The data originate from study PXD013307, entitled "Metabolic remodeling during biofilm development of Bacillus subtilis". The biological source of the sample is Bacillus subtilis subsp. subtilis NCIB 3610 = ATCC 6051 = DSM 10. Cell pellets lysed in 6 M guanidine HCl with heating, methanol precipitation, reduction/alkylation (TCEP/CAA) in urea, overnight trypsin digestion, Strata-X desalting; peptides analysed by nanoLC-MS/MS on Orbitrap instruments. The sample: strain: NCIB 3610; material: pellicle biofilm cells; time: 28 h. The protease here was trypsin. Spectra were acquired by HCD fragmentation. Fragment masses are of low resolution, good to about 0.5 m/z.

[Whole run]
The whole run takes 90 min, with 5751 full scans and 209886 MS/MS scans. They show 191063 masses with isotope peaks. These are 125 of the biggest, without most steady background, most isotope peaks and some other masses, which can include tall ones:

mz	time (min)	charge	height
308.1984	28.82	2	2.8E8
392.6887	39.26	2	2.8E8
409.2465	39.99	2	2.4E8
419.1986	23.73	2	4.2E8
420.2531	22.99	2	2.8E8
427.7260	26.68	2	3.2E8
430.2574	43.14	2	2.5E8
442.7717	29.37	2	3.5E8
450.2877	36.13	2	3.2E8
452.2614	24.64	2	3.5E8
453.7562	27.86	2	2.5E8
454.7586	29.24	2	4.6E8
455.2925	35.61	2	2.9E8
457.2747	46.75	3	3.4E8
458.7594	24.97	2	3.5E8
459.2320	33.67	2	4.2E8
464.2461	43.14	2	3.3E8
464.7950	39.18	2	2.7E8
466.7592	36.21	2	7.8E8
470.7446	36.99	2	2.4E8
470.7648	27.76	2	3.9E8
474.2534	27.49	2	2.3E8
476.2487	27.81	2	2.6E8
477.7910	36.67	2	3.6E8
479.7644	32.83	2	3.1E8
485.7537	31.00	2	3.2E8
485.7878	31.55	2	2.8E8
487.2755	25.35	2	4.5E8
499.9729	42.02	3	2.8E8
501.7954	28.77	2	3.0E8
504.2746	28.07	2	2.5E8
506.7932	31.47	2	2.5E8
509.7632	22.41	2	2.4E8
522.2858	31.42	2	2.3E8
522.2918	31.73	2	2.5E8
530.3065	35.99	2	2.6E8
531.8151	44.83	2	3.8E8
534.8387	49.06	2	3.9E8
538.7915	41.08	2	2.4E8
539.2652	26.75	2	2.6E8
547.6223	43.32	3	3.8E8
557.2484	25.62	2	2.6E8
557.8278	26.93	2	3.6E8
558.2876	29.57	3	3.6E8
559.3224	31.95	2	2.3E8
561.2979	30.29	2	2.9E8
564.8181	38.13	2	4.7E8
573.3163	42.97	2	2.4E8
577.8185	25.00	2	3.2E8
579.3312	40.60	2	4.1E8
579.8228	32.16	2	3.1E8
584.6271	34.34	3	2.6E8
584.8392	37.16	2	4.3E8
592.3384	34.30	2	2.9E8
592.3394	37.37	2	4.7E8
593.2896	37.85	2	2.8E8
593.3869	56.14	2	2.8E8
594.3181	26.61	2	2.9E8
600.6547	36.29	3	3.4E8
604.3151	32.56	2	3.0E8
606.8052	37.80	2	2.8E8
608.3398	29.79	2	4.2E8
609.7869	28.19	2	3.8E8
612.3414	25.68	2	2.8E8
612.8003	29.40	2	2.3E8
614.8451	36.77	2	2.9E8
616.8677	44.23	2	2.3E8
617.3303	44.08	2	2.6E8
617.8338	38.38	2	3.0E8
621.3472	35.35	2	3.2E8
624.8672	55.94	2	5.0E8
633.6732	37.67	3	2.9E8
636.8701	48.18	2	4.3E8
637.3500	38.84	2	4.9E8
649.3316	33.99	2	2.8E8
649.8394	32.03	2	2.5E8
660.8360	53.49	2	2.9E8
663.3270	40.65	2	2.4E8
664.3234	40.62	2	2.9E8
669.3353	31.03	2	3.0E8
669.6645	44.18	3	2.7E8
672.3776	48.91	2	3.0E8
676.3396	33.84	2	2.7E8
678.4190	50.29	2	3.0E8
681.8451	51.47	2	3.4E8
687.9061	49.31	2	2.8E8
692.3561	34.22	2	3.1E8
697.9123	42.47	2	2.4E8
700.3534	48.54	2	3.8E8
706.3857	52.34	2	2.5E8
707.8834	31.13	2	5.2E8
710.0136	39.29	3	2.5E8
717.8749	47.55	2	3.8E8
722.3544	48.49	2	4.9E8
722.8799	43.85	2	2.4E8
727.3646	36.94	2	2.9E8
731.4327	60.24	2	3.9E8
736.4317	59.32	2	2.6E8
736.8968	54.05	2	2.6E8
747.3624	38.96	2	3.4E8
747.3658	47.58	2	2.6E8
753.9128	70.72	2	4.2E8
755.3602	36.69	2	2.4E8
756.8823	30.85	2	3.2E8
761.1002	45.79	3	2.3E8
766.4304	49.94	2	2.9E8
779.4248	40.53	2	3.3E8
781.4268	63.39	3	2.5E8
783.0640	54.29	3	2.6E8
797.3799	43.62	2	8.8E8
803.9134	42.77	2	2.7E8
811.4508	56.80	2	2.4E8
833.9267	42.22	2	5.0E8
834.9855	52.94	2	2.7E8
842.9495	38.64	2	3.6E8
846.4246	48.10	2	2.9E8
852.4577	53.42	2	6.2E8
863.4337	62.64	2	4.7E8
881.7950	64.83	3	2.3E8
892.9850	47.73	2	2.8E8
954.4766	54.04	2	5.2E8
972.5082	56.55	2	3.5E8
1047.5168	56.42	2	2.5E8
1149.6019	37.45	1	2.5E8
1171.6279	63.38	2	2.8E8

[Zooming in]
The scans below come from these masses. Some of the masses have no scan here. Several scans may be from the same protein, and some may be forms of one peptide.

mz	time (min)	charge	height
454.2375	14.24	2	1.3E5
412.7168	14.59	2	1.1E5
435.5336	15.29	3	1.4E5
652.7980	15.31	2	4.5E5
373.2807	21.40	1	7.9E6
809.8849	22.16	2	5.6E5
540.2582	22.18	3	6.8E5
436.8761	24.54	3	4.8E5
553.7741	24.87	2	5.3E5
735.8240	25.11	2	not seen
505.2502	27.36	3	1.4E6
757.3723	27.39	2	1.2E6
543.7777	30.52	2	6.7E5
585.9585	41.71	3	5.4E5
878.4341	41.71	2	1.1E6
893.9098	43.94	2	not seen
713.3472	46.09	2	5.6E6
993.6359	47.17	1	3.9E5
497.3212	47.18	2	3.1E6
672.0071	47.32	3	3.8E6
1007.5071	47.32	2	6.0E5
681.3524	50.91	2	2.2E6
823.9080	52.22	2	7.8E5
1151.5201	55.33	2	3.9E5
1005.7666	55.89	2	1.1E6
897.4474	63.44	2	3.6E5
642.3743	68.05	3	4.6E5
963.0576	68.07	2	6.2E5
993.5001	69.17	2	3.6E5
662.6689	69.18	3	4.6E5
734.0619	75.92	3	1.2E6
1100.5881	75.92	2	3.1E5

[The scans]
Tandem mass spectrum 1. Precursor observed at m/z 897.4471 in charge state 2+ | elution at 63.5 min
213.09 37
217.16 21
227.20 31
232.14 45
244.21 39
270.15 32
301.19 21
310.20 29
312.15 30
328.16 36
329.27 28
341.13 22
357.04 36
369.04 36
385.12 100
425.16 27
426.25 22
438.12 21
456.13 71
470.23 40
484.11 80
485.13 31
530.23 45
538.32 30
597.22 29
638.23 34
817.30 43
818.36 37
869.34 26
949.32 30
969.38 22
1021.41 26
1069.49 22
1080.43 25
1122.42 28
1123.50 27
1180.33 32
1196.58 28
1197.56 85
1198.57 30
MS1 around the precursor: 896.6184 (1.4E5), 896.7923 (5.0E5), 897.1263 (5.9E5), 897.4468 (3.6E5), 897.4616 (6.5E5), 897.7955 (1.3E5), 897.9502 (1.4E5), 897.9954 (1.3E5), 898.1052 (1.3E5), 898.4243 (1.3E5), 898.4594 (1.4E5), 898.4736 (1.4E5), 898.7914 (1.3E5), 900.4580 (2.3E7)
Best match: AGDLLIMMSDGIFEGPK (0.90)
Marked peaks: {"y2 or b3": 244.21, "y3": 301.19, "b4": 357.04, "b5": 470.23, "y11-18(2+)": 597.22, "y9": 949.32, "y10": 1080.43}

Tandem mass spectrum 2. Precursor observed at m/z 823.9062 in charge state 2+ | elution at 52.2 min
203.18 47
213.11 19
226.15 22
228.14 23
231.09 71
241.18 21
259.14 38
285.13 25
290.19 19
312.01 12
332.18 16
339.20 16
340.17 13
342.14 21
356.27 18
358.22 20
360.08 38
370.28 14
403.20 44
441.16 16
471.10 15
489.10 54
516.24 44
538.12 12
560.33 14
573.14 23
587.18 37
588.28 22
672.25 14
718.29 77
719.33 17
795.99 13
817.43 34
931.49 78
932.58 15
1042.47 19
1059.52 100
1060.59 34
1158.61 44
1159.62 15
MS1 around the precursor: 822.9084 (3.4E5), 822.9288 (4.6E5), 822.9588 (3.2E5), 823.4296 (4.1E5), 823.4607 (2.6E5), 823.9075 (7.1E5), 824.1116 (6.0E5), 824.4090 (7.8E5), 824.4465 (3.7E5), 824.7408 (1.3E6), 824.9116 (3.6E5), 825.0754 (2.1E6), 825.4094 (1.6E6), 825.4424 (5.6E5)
Best match: TEEEVQNVMAILDR (0.99)
Marked peaks: {"a2": 203.18, "b2-18": 213.11, "b2": 231.09, "y2": 290.19, "a3": 332.18, "b3-18": 342.14, "b3": 360.08, "y3": 403.20, "b4-18": 471.10, "b4": 489.10, "y4": 516.24, "y5": 587.18, "y6": 718.29, "y6+i": 719.33, "y7": 817.43, "y8": 931.49, "y8+i": 932.58, "b9-18 or y9-17": 1042.47, "y9": 1059.52, "y9+i": 1060.59, "y10": 1158.61, "y10+i": 1159.62}

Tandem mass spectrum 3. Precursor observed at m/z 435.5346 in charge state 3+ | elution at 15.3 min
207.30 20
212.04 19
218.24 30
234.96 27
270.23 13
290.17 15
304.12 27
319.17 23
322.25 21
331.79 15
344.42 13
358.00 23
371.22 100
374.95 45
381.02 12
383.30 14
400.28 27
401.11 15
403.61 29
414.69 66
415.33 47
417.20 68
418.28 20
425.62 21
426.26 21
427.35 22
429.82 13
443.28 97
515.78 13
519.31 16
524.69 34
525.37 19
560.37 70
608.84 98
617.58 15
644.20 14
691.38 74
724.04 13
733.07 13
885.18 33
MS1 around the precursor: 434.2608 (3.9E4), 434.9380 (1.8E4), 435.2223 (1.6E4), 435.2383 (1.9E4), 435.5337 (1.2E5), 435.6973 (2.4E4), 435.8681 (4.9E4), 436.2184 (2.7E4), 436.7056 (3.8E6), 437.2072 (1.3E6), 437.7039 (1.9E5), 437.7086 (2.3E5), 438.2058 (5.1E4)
Best match: ANAYGHGDAETAK (0.99)
Marked peaks: {"y2": 218.24, "y3": 319.17, "y8(2+)": 414.69, "y9(2+)": 443.28, "y5": 519.31, "y10(2+)": 524.69, "y11(2+)": 560.37, "y12(2+)": 617.58, "y7": 691.38, "y9": 885.18}

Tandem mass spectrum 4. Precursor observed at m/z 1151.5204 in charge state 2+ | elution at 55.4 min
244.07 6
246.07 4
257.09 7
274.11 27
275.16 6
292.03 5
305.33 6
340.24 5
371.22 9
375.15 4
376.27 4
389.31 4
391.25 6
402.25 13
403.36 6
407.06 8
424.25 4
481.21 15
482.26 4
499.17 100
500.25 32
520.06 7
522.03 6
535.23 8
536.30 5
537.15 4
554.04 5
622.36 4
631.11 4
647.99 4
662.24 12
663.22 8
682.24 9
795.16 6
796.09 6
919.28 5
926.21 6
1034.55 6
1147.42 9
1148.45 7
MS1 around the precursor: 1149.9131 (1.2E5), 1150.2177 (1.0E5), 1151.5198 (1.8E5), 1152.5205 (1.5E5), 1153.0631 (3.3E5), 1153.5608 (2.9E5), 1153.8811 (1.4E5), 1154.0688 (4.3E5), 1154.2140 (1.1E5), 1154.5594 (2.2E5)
Best match: IC(+57.02)MDQFMVELDQEYPPGTK with an M+1 precursor (0.99)
Marked peaks: {"a2": 246.07, "b2": 274.11, "y4": 402.25, "y5-18": 481.21, "y5-18+i": 482.26, "y5": 499.17, "y5+i": 500.25, "b4": 520.06, "b5-17": 631.11, "y6": 662.24, "b6": 795.16, "y8": 919.28, "b7": 926.21, "y10": 1147.42, "y10+i": 1148.45}

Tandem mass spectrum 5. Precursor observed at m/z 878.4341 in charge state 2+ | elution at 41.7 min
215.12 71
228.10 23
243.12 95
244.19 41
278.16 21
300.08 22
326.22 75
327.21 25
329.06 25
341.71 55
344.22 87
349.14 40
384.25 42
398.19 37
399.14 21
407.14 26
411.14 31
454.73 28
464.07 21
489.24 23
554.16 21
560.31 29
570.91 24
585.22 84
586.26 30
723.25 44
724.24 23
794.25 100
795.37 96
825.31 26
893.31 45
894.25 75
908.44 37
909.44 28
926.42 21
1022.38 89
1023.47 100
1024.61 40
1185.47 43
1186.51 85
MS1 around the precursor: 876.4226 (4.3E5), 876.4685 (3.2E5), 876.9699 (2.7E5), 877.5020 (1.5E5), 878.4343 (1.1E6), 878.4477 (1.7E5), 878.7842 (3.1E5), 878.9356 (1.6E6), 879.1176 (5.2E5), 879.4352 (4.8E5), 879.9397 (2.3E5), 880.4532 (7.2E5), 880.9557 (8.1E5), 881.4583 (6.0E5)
Best match: LETINYEVAC(+57.02)TISSR (0.99)
Marked peaks: {"a2": 215.12, "b2": 243.12, "b3": 344.22, "y3": 349.14, "b5-17": 554.16, "y6": 723.25, "y6+i": 724.24, "y7": 794.25, "y8": 893.31, "y9": 1022.38, "y10": 1185.47}

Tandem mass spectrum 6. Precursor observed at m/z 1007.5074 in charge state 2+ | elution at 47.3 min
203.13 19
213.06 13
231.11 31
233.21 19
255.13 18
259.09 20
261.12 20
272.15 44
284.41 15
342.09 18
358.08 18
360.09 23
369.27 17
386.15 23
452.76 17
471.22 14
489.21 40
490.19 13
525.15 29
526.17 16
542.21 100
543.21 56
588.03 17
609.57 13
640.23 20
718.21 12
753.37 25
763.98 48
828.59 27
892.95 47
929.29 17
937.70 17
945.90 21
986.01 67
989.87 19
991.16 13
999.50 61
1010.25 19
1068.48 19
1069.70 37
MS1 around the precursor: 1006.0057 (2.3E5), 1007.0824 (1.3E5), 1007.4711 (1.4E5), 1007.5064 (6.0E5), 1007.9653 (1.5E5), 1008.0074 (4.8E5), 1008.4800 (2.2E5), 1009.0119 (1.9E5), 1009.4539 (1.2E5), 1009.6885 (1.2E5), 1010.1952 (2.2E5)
Against scan 2, this peptide measures about 367.20 Da heavier. The peaks in common include that scan's b2, b3 and b4.
Best match: TEEEVQNVMAILDRNPR (0.99)
Marked peaks: {"a2": 203.13, "b2-18": 213.06, "b2": 231.11, "y2-17": 255.13, "y2": 272.15, "b3-18": 342.09, "b3": 360.09, "y3": 386.15, "b4-18": 471.22, "b4": 489.21, "b4+i": 490.19, "y4": 542.21, "y5-17": 640.23, "y6-17": 753.37, "y15(2+)": 892.95, "b8": 929.29, "y9-17": 1068.48}

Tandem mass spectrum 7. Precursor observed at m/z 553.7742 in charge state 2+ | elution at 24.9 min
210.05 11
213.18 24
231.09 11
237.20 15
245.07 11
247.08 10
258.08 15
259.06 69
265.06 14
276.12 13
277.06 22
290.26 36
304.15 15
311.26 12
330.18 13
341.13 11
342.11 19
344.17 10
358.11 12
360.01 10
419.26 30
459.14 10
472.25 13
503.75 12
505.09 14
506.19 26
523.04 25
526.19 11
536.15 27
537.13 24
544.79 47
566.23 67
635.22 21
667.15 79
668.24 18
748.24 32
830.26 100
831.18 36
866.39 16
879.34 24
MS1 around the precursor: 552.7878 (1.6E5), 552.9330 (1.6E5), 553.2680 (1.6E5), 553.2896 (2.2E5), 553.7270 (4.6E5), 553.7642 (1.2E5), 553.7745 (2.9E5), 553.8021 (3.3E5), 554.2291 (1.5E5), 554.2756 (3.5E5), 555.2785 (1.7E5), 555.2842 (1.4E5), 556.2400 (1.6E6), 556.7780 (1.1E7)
Best match: QVMLETEEK (0.99)
Marked peaks: {"b2-18": 210.05, "y2-18": 258.08, "y2-17": 259.06, "y2": 276.12, "b3-18": 341.13, "b3-17": 342.11, "b4": 472.25, "y4": 506.19, "prec-18(2+)": 544.79, "y5": 635.22, "y6": 748.24, "y7": 879.34}

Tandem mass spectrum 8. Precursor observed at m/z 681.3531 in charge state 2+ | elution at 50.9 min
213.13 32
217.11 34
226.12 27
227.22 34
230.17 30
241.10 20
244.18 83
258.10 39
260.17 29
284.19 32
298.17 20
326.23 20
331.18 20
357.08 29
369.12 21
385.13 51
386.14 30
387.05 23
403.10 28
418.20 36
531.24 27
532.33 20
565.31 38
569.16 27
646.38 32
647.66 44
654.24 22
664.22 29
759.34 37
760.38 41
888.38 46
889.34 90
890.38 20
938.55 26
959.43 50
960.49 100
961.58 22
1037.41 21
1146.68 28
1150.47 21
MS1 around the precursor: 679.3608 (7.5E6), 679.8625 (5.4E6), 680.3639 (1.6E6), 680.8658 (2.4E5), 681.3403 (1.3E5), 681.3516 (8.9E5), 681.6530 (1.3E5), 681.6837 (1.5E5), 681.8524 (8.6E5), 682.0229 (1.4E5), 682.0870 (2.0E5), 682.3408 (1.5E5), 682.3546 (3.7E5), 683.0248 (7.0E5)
Best match: DTWAEIDLSAIK (0.99)
Marked peaks: {"b2": 217.11, "y2": 260.17, "y3": 331.18, "b3-18": 385.13, "b3": 403.10, "y4": 418.20, "y5": 531.24, "y6": 646.38, "y7": 759.34, "y8": 888.38, "y9": 959.43}

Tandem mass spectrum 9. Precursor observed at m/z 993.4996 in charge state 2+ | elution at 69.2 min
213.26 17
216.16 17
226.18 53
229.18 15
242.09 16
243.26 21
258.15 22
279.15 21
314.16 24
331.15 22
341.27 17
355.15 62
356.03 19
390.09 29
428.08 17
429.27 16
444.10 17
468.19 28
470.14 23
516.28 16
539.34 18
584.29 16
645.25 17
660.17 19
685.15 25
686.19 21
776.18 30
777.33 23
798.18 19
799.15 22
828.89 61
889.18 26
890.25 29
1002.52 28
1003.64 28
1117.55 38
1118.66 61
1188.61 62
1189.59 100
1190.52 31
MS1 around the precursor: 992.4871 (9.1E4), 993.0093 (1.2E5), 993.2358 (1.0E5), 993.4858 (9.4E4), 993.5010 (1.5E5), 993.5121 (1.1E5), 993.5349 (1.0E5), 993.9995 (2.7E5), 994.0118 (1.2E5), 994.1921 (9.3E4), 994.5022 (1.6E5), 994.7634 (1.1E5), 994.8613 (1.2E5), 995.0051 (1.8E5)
Best match: TNDPQEIADLLMEEVIR (0.99)
Marked peaks: {"b2": 216.16, "b3-17": 314.16, "b3": 331.15, "b4": 428.08, "y4": 516.28, "b5-17": 539.34, "y5": 645.25, "b6": 685.15, "y6": 776.18, "b7": 798.18, "y14(2+)": 828.89, "y8": 1002.52, "y9": 1117.55, "y10": 1188.61}

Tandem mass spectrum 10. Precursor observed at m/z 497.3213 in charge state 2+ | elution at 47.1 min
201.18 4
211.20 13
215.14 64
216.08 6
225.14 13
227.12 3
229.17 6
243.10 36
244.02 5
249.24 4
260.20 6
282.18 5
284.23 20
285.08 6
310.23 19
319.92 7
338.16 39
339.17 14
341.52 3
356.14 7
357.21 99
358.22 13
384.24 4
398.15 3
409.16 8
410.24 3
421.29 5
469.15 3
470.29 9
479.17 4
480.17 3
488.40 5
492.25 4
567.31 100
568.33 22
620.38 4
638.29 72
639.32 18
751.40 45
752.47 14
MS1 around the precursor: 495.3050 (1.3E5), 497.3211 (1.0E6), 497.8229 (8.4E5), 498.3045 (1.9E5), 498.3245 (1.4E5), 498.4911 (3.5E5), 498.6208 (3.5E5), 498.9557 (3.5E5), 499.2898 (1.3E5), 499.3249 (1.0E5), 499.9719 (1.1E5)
Best match: ELIAPLPLK (0.99)
Marked peaks: {"a2": 215.14, "b2-18": 225.14, "b2": 243.10, "y2": 260.20, "y5(2+)": 284.23, "b3-18": 338.16, "b3": 356.14, "y3": 357.21, "y3+i": 358.22, "b4-18": 409.16, "b4-18+i": 410.24, "y4": 470.29, "prec-18(2+)": 488.40, "y5": 567.31, "y5+i": 568.33, "y6": 638.29, "y6+i": 639.32, "y7": 751.40, "y7+i": 752.47}

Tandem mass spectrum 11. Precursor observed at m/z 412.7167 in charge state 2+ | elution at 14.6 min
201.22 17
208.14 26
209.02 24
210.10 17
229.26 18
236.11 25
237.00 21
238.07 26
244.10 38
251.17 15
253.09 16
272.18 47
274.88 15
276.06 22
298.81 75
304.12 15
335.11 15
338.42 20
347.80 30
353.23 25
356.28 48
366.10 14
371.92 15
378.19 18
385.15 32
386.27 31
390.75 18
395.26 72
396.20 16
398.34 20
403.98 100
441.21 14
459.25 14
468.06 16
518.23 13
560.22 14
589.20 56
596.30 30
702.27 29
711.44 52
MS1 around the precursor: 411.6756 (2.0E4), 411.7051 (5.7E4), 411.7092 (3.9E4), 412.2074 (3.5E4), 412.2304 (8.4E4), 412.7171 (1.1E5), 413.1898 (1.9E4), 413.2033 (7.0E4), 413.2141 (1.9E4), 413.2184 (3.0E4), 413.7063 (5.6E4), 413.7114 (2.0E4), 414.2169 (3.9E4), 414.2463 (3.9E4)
Best match: IDHNTPK (0.60); another sequence or form (0.40)
Marked peaks: {"a2": 201.22, "b2": 229.26, "y2": 244.10, "y5(2+)": 298.81, "y6(2+)": 356.28, "b3": 366.10, "prec-18(2+)": 403.98, "y4": 459.25, "y5": 596.30, "y6": 711.44}

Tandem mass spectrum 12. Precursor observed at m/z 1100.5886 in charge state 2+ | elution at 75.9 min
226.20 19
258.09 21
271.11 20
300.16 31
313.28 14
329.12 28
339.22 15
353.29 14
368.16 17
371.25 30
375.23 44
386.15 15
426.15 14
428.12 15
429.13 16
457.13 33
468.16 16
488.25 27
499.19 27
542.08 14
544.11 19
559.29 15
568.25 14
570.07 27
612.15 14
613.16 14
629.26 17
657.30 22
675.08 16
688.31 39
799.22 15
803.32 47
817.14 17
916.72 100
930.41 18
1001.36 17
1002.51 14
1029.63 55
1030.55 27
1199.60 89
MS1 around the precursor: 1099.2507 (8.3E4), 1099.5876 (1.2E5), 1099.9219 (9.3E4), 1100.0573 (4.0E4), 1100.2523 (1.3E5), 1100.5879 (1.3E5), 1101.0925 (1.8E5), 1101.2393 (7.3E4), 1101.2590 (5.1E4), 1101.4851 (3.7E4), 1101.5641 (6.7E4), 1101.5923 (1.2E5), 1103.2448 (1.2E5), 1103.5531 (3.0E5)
Best match: AALDAGASC(+57.02)LAVAILDEAISLR (0.99)
Marked peaks: {"y2-17": 271.11, "b4": 371.25, "y3": 375.23, "y4": 488.25, "b6": 499.19, "y5": 559.29, "a8": 629.26, "b8": 657.30, "y6": 688.31, "b9-18": 799.22, "y7": 803.32, "b10": 930.41, "b11": 1001.36, "b11+i": 1002.51, "y9 or y20(2+)": 1029.63, "y11": 1199.60}

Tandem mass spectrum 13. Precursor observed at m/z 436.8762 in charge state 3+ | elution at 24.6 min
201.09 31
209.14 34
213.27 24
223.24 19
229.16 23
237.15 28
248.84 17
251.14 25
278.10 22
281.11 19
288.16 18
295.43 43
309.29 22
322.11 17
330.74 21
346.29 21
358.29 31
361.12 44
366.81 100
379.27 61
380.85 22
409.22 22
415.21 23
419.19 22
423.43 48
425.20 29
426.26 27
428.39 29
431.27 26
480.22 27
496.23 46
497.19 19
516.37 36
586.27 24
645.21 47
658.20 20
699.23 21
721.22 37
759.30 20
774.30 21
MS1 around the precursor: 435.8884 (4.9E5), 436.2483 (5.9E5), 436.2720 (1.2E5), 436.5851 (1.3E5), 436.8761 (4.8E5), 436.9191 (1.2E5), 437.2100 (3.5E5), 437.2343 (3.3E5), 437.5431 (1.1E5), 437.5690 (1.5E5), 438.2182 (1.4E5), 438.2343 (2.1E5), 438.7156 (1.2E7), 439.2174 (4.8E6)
Best match: HVENHDLWMK (0.99)
Marked peaks: {"a2": 209.14, "b2": 237.15, "y2": 278.10, "b5(2+)": 309.29, "b6(2+)": 366.81, "y6(2+)": 415.21, "b7(2+)": 423.43, "prec-18(3+)": 431.27, "b4": 480.22, "b8(2+)": 516.37, "y9(2+)": 586.27}

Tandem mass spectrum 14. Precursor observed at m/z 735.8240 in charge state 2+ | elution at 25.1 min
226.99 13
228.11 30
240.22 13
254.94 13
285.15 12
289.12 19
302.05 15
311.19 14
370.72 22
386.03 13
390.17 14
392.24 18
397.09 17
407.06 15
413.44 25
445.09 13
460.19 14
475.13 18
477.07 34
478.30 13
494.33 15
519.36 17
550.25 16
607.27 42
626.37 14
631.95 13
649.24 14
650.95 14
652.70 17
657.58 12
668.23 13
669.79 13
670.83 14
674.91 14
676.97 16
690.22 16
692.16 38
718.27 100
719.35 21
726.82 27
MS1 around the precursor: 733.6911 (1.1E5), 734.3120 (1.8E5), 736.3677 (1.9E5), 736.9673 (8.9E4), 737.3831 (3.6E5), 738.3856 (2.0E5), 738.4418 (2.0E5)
Best match: unassigned

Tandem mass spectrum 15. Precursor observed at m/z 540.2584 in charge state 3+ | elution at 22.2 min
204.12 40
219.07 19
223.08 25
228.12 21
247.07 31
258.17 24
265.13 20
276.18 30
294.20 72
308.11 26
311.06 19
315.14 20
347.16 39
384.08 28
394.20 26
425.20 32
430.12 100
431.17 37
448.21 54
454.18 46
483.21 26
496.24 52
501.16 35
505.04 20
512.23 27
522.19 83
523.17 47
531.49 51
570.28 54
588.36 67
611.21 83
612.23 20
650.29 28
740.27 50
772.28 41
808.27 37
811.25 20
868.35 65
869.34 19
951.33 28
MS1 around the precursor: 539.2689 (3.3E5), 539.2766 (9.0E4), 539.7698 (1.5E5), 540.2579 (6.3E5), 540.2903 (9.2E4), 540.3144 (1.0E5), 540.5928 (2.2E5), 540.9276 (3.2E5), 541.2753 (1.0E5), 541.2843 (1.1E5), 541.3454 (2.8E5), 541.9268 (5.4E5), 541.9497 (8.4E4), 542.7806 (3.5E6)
Best match: KGESVSYGAEYTAEK (0.99)
Marked peaks: {"y2-18": 258.17, "y2": 276.18, "b3": 315.14, "y3": 347.16, "b4-18": 384.08, "y4": 448.21, "b5-18": 483.21, "b5": 501.16, "b10(2+)": 505.04, "b6-18": 570.28, "b6": 588.36, "y5": 611.21, "y5+i": 612.23, "y6": 740.27, "b8": 808.27, "y7": 811.25, "y8": 868.35, "y8+i": 869.34}

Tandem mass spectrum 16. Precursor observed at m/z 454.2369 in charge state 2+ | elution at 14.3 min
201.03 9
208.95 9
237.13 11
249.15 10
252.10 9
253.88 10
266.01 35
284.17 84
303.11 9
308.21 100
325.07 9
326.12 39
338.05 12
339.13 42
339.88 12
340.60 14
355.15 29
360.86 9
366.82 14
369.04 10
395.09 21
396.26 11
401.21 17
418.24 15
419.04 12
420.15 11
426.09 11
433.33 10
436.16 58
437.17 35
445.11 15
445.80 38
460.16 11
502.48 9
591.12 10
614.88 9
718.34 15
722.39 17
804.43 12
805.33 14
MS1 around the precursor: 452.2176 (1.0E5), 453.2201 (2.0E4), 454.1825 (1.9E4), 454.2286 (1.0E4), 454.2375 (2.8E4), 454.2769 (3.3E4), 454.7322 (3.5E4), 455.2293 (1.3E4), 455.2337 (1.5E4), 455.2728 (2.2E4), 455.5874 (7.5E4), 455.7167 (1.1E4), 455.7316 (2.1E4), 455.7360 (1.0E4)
Best match: no peptide assigned

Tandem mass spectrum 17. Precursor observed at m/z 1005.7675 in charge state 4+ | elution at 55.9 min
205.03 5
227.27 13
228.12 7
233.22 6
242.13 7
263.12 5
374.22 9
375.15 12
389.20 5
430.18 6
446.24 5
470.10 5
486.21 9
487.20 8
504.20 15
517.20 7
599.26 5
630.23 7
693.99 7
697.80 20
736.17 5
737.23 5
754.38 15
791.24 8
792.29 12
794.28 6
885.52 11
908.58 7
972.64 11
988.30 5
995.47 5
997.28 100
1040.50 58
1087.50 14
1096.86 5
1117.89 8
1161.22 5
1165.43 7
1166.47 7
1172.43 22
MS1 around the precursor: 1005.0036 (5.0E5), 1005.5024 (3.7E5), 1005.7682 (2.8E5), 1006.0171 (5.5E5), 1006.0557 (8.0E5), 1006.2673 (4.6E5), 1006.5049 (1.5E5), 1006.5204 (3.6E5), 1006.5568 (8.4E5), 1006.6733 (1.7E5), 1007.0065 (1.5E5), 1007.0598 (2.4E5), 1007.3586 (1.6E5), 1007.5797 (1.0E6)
Best match: FGIGMYGLRPSADMSDEIPFQLRPAFTLHSTLSHVK with an M+1 precursor (0.90)
Marked peaks: {"b2": 205.03, "b4": 375.15, "y4": 470.10, "y18(3+)": 693.99, "y7-17": 754.38, "b15(2+)": 792.29, "y23(3+)": 885.52, "y8": 908.58, "b9": 995.47, "y18(2+)": 1040.50, "y19(2+)": 1096.86, "y30(3+)": 1117.89, "y20(2+)": 1161.22, "y31(3+)": 1172.43}

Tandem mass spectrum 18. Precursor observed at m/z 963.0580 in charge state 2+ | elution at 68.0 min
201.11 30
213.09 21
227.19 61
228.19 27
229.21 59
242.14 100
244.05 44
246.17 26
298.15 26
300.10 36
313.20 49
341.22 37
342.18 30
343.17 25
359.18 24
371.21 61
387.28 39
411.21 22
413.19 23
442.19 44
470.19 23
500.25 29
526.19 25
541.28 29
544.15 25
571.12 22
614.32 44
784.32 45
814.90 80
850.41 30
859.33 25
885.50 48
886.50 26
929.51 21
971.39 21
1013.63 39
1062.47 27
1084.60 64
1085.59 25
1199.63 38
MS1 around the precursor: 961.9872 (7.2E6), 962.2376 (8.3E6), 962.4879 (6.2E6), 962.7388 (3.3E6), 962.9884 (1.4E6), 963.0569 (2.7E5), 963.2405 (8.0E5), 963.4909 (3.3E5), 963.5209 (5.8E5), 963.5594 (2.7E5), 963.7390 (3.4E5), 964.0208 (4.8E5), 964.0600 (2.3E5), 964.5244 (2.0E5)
Best match: IIAPMLSDILEEQILVK (0.99)
Marked peaks: {"b2": 227.19, "y2": 246.17, "b3": 298.15, "y3-18": 341.22, "y3": 359.18, "b5": 526.19, "y14(2+)": 814.90, "y15(2+)": 850.41, "y8": 971.39, "y9": 1084.60, "y9+i": 1085.59, "y10": 1199.63}

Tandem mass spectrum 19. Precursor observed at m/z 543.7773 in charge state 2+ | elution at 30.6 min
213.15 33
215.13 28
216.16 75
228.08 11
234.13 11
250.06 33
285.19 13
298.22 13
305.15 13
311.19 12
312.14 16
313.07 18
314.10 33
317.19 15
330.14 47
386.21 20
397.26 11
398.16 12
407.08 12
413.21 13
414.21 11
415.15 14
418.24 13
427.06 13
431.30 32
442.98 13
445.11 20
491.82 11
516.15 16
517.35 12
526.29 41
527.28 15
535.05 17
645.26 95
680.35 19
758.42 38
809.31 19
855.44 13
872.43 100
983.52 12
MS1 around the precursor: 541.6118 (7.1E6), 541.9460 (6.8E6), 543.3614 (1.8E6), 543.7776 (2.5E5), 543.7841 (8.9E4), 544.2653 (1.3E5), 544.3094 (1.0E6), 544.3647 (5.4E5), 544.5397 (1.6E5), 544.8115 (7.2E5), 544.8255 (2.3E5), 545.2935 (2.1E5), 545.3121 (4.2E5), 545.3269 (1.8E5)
Best match: NYEYVLASK (0.99)
Marked peaks: {"y2": 234.13, "a2": 250.06, "y3": 305.15, "b3": 407.08, "y4": 418.24, "prec-18(2+)": 535.05, "y6": 680.35, "y7": 809.31}

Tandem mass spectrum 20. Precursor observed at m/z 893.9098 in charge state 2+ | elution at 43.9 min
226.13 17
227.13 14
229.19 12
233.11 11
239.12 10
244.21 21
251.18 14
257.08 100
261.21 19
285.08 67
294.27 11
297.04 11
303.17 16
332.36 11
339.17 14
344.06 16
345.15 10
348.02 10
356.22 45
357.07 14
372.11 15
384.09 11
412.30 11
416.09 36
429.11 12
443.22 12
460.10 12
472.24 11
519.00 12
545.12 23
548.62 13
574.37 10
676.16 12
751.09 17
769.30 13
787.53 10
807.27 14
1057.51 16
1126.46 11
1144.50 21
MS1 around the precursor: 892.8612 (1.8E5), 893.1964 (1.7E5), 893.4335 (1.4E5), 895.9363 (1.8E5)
Best match: GGGLVSGDSYSMMELGAR (0.99)
Marked peaks: {"a4": 257.08, "b4": 285.08, "y3": 303.17, "a5": 356.22, "b5": 384.09, "y4": 416.09, "a6": 443.22, "y5": 545.12, "y6": 676.16, "y7": 807.27, "y9": 1057.51, "y10-18": 1126.46, "y10": 1144.50}

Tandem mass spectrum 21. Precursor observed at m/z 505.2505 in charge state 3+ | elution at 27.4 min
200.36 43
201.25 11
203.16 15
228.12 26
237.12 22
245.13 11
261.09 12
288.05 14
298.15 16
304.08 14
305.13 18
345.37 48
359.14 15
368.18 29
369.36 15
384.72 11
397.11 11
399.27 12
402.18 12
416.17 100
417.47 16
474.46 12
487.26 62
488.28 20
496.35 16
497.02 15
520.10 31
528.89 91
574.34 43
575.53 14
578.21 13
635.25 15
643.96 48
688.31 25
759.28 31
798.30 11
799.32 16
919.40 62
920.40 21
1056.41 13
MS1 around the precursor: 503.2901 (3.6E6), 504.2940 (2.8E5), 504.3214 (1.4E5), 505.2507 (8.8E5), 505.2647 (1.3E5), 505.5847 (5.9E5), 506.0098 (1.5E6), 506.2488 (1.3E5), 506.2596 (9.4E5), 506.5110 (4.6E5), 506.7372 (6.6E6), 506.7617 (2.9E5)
Best match: NLMVHC(+57.02)ANSAAGLR (0.99)
Marked peaks: {"b2": 228.12, "y2 or y6(2+)": 288.05, "b5(2+)": 298.15, "b3": 359.14, "y4-17": 399.27, "y4": 416.17, "y5": 487.26, "y5+i": 488.28, "y10(2+)": 528.89, "y6": 574.34, "y6+i": 575.53, "y11(2+) or b5-17": 578.21, "y12(2+)": 643.96, "y7": 688.31, "y8": 759.28, "y9": 919.40, "y9+i": 920.40, "y10": 1056.41}

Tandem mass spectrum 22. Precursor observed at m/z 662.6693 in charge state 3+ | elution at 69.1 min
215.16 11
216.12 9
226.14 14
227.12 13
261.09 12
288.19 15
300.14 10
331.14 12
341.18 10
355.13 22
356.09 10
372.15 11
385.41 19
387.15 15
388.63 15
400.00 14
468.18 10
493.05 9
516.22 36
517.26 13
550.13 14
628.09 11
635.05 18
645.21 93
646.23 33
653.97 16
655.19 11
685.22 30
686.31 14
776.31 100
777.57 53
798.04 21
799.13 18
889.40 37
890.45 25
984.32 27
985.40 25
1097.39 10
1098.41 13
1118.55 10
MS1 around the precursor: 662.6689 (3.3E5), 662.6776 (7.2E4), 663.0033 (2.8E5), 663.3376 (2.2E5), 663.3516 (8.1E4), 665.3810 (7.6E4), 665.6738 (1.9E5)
Same neutral mass as scan 9, in a different charge state and at about the same time. The peaks in common include scan 9's b3, b6, y4, y5 and y6.
Best match: TNDPQEIADLLMEEVIR (0.99)
Marked peaks: {"y2": 288.19, "b3": 331.14, "y3": 387.15, "y6(2+)": 388.63, "y4": 516.22, "y4+i": 517.26, "y5": 645.21, "y5+i": 646.23, "b6": 685.22, "b6+i": 686.31, "y6": 776.31, "y7": 889.40, "y7+i": 890.45, "b9": 984.32, "b10": 1097.39}

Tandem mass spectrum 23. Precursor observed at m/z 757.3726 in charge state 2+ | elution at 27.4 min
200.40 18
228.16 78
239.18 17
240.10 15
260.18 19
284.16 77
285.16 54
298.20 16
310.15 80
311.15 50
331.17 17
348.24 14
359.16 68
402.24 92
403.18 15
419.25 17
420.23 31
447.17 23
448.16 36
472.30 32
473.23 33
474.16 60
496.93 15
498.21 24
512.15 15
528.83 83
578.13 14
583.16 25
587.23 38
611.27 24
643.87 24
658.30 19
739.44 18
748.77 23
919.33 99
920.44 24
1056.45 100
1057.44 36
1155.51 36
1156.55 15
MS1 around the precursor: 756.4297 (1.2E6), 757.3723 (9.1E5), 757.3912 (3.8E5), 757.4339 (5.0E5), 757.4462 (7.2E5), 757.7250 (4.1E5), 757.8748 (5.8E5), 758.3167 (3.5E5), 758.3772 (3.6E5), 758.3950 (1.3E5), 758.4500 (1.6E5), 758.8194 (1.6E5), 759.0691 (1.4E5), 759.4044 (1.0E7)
The same neutral mass as scan 21, in a different charge state and at about the same time. The peaks in common include that scan's b2, b3, y9, y10, y10(2+) and y12(2+).
Best match: NLMVHC(+57.02)ANSAAGLR (0.90)
Marked peaks: {"b2": 228.16, "a3": 331.17, "b3": 359.16, "y10(2+)": 528.83, "b5-17": 578.13, "y12(2+)": 643.87, "y9": 919.33, "y9+i": 920.44, "y10": 1056.45, "y10+i": 1057.44, "y11": 1155.51, "y11+i": 1156.55}

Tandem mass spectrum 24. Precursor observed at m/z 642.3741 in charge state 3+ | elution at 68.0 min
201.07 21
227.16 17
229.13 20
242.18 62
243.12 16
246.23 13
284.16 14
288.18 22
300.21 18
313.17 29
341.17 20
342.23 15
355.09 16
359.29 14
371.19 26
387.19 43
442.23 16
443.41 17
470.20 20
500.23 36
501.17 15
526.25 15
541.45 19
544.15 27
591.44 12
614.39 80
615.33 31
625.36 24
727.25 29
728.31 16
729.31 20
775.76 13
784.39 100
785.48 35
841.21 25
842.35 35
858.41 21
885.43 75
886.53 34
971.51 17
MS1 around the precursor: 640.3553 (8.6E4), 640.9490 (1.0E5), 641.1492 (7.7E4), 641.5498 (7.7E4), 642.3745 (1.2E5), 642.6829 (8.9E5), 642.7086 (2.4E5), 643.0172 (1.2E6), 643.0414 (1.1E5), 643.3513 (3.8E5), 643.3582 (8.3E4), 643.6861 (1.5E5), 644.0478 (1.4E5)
Same neutral mass as scan 18, at another charge and at about the same time. Recurring here: that scan's b2, b5, y2, y3 and y8.
Best match: IIAPMLSDILEEQILVK (0.90)
Marked peaks: {"b2": 227.16, "y2-17": 229.13, "y2": 246.23, "y3-18": 341.17, "y3": 359.29, "b5": 526.25, "y10-18(2+)": 591.44, "b13(2+)": 727.25, "y6": 729.31, "b14(2+)": 784.39, "y7": 858.41, "y8": 971.51}

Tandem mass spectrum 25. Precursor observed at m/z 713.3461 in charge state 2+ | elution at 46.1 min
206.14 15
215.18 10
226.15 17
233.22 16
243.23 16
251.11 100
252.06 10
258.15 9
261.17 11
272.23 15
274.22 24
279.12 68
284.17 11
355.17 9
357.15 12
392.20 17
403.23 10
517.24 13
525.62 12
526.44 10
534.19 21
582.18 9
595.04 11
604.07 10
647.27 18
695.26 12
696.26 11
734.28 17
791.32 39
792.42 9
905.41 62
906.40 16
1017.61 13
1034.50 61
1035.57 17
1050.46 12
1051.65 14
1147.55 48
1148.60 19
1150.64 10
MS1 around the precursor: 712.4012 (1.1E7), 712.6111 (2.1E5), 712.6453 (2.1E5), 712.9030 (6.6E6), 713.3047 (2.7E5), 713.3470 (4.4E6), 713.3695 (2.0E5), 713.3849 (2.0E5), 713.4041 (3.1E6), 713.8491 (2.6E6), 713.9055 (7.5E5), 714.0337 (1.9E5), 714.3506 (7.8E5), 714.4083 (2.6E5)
Best match: MFLENGSIMEVR (0.99)
Marked peaks: {"a2": 251.11, "b2-18": 261.17, "y2": 274.22, "b2": 279.12, "b3": 392.20, "y3": 403.23, "y4-17": 517.24, "y4": 534.19, "y5": 647.27, "y6": 734.28, "y7": 791.32, "y7+i": 792.42, "y8": 905.41, "y8+i": 906.40, "y9": 1034.50, "y9+i": 1035.57, "y10": 1147.55, "y10+i": 1148.60}

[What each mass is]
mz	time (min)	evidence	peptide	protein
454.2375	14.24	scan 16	unknown	-
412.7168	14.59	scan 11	IDHNTPK (uncertain)	spoIIE, if the peptide is right
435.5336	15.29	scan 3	ANAYGHGDAETAK	alr1
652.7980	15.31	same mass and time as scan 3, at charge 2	ANAYGHGDAETAK	alr1
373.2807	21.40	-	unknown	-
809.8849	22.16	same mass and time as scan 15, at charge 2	KGESVSYGAEYTAEK	alr1
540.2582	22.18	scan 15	KGESVSYGAEYTAEK	alr1
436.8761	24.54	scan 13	HVENHDLWMK	spoIIE
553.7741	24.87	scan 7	QVMLETEEK	spoIIE
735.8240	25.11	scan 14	unknown	-
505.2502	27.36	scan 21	NLMVHC(+57.02)ANSAAGLR	alr1
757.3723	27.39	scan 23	NLMVHC(+57.02)ANSAAGLR	alr1
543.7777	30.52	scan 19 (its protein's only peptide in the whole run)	NYEYVLASK	dppC (rests on one peptide)
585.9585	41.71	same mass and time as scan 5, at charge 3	LETINYEVAC(+57.02)TISSR	alr1
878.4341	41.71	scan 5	LETINYEVAC(+57.02)TISSR	alr1
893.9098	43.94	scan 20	GGGLVSGDSYSMMELGAR	spoIIE
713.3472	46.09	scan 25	MFLENGSIMEVR	alr1
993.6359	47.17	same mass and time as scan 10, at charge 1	ELIAPLPLK	alr1
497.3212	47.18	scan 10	ELIAPLPLK	alr1
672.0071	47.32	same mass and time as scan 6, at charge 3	TEEEVQNVMAILDRNPR	alr1
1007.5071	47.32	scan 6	TEEEVQNVMAILDRNPR	alr1
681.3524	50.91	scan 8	DTWAEIDLSAIK	alr1
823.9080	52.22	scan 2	TEEEVQNVMAILDR	alr1
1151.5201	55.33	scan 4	IC(+57.02)MDQFMVELDQEYPPGTK with an M+1 precursor	alr1
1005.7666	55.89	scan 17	FGIGMYGLRPSADMSDEIPFQLRPAFTLHSTLSHVK with an M+1 precursor	alr1
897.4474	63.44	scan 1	AGDLLIMMSDGIFEGPK	spoIIE
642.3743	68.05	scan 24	IIAPMLSDILEEQILVK	spoIIE
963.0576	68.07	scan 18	IIAPMLSDILEEQILVK	spoIIE
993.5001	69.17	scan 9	TNDPQEIADLLMEEVIR	spoIIE
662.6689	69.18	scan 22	TNDPQEIADLLMEEVIR	spoIIE
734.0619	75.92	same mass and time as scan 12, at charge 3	AALDAGASC(+57.02)LAVAILDEAISLR	alr1
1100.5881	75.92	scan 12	AALDAGASC(+57.02)LAVAILDEAISLR	alr1

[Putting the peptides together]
- Scans 1, 7, 9, 13, 18, 20, 22 and 24: 6 peptides of Stage II sporulation protein E (spoIIE, P37475). These scans cover residues 422-430, 553-569, 603-620, 737-763 and 771-787 of its 827 residues. Scan 11 may belong here too.
- Scans 2, 3, 4, 5, 6, 8, 10, 12, 15, 17, 21, 23 and 25: 12 peptides of Alanine racemase 1 (alr1, P10725). These scans cover residues 9-20, 42-76, 142-158, 188-210, 221-256, 260-274, 311-329, 350-364 and 368-379 of its 389 residues.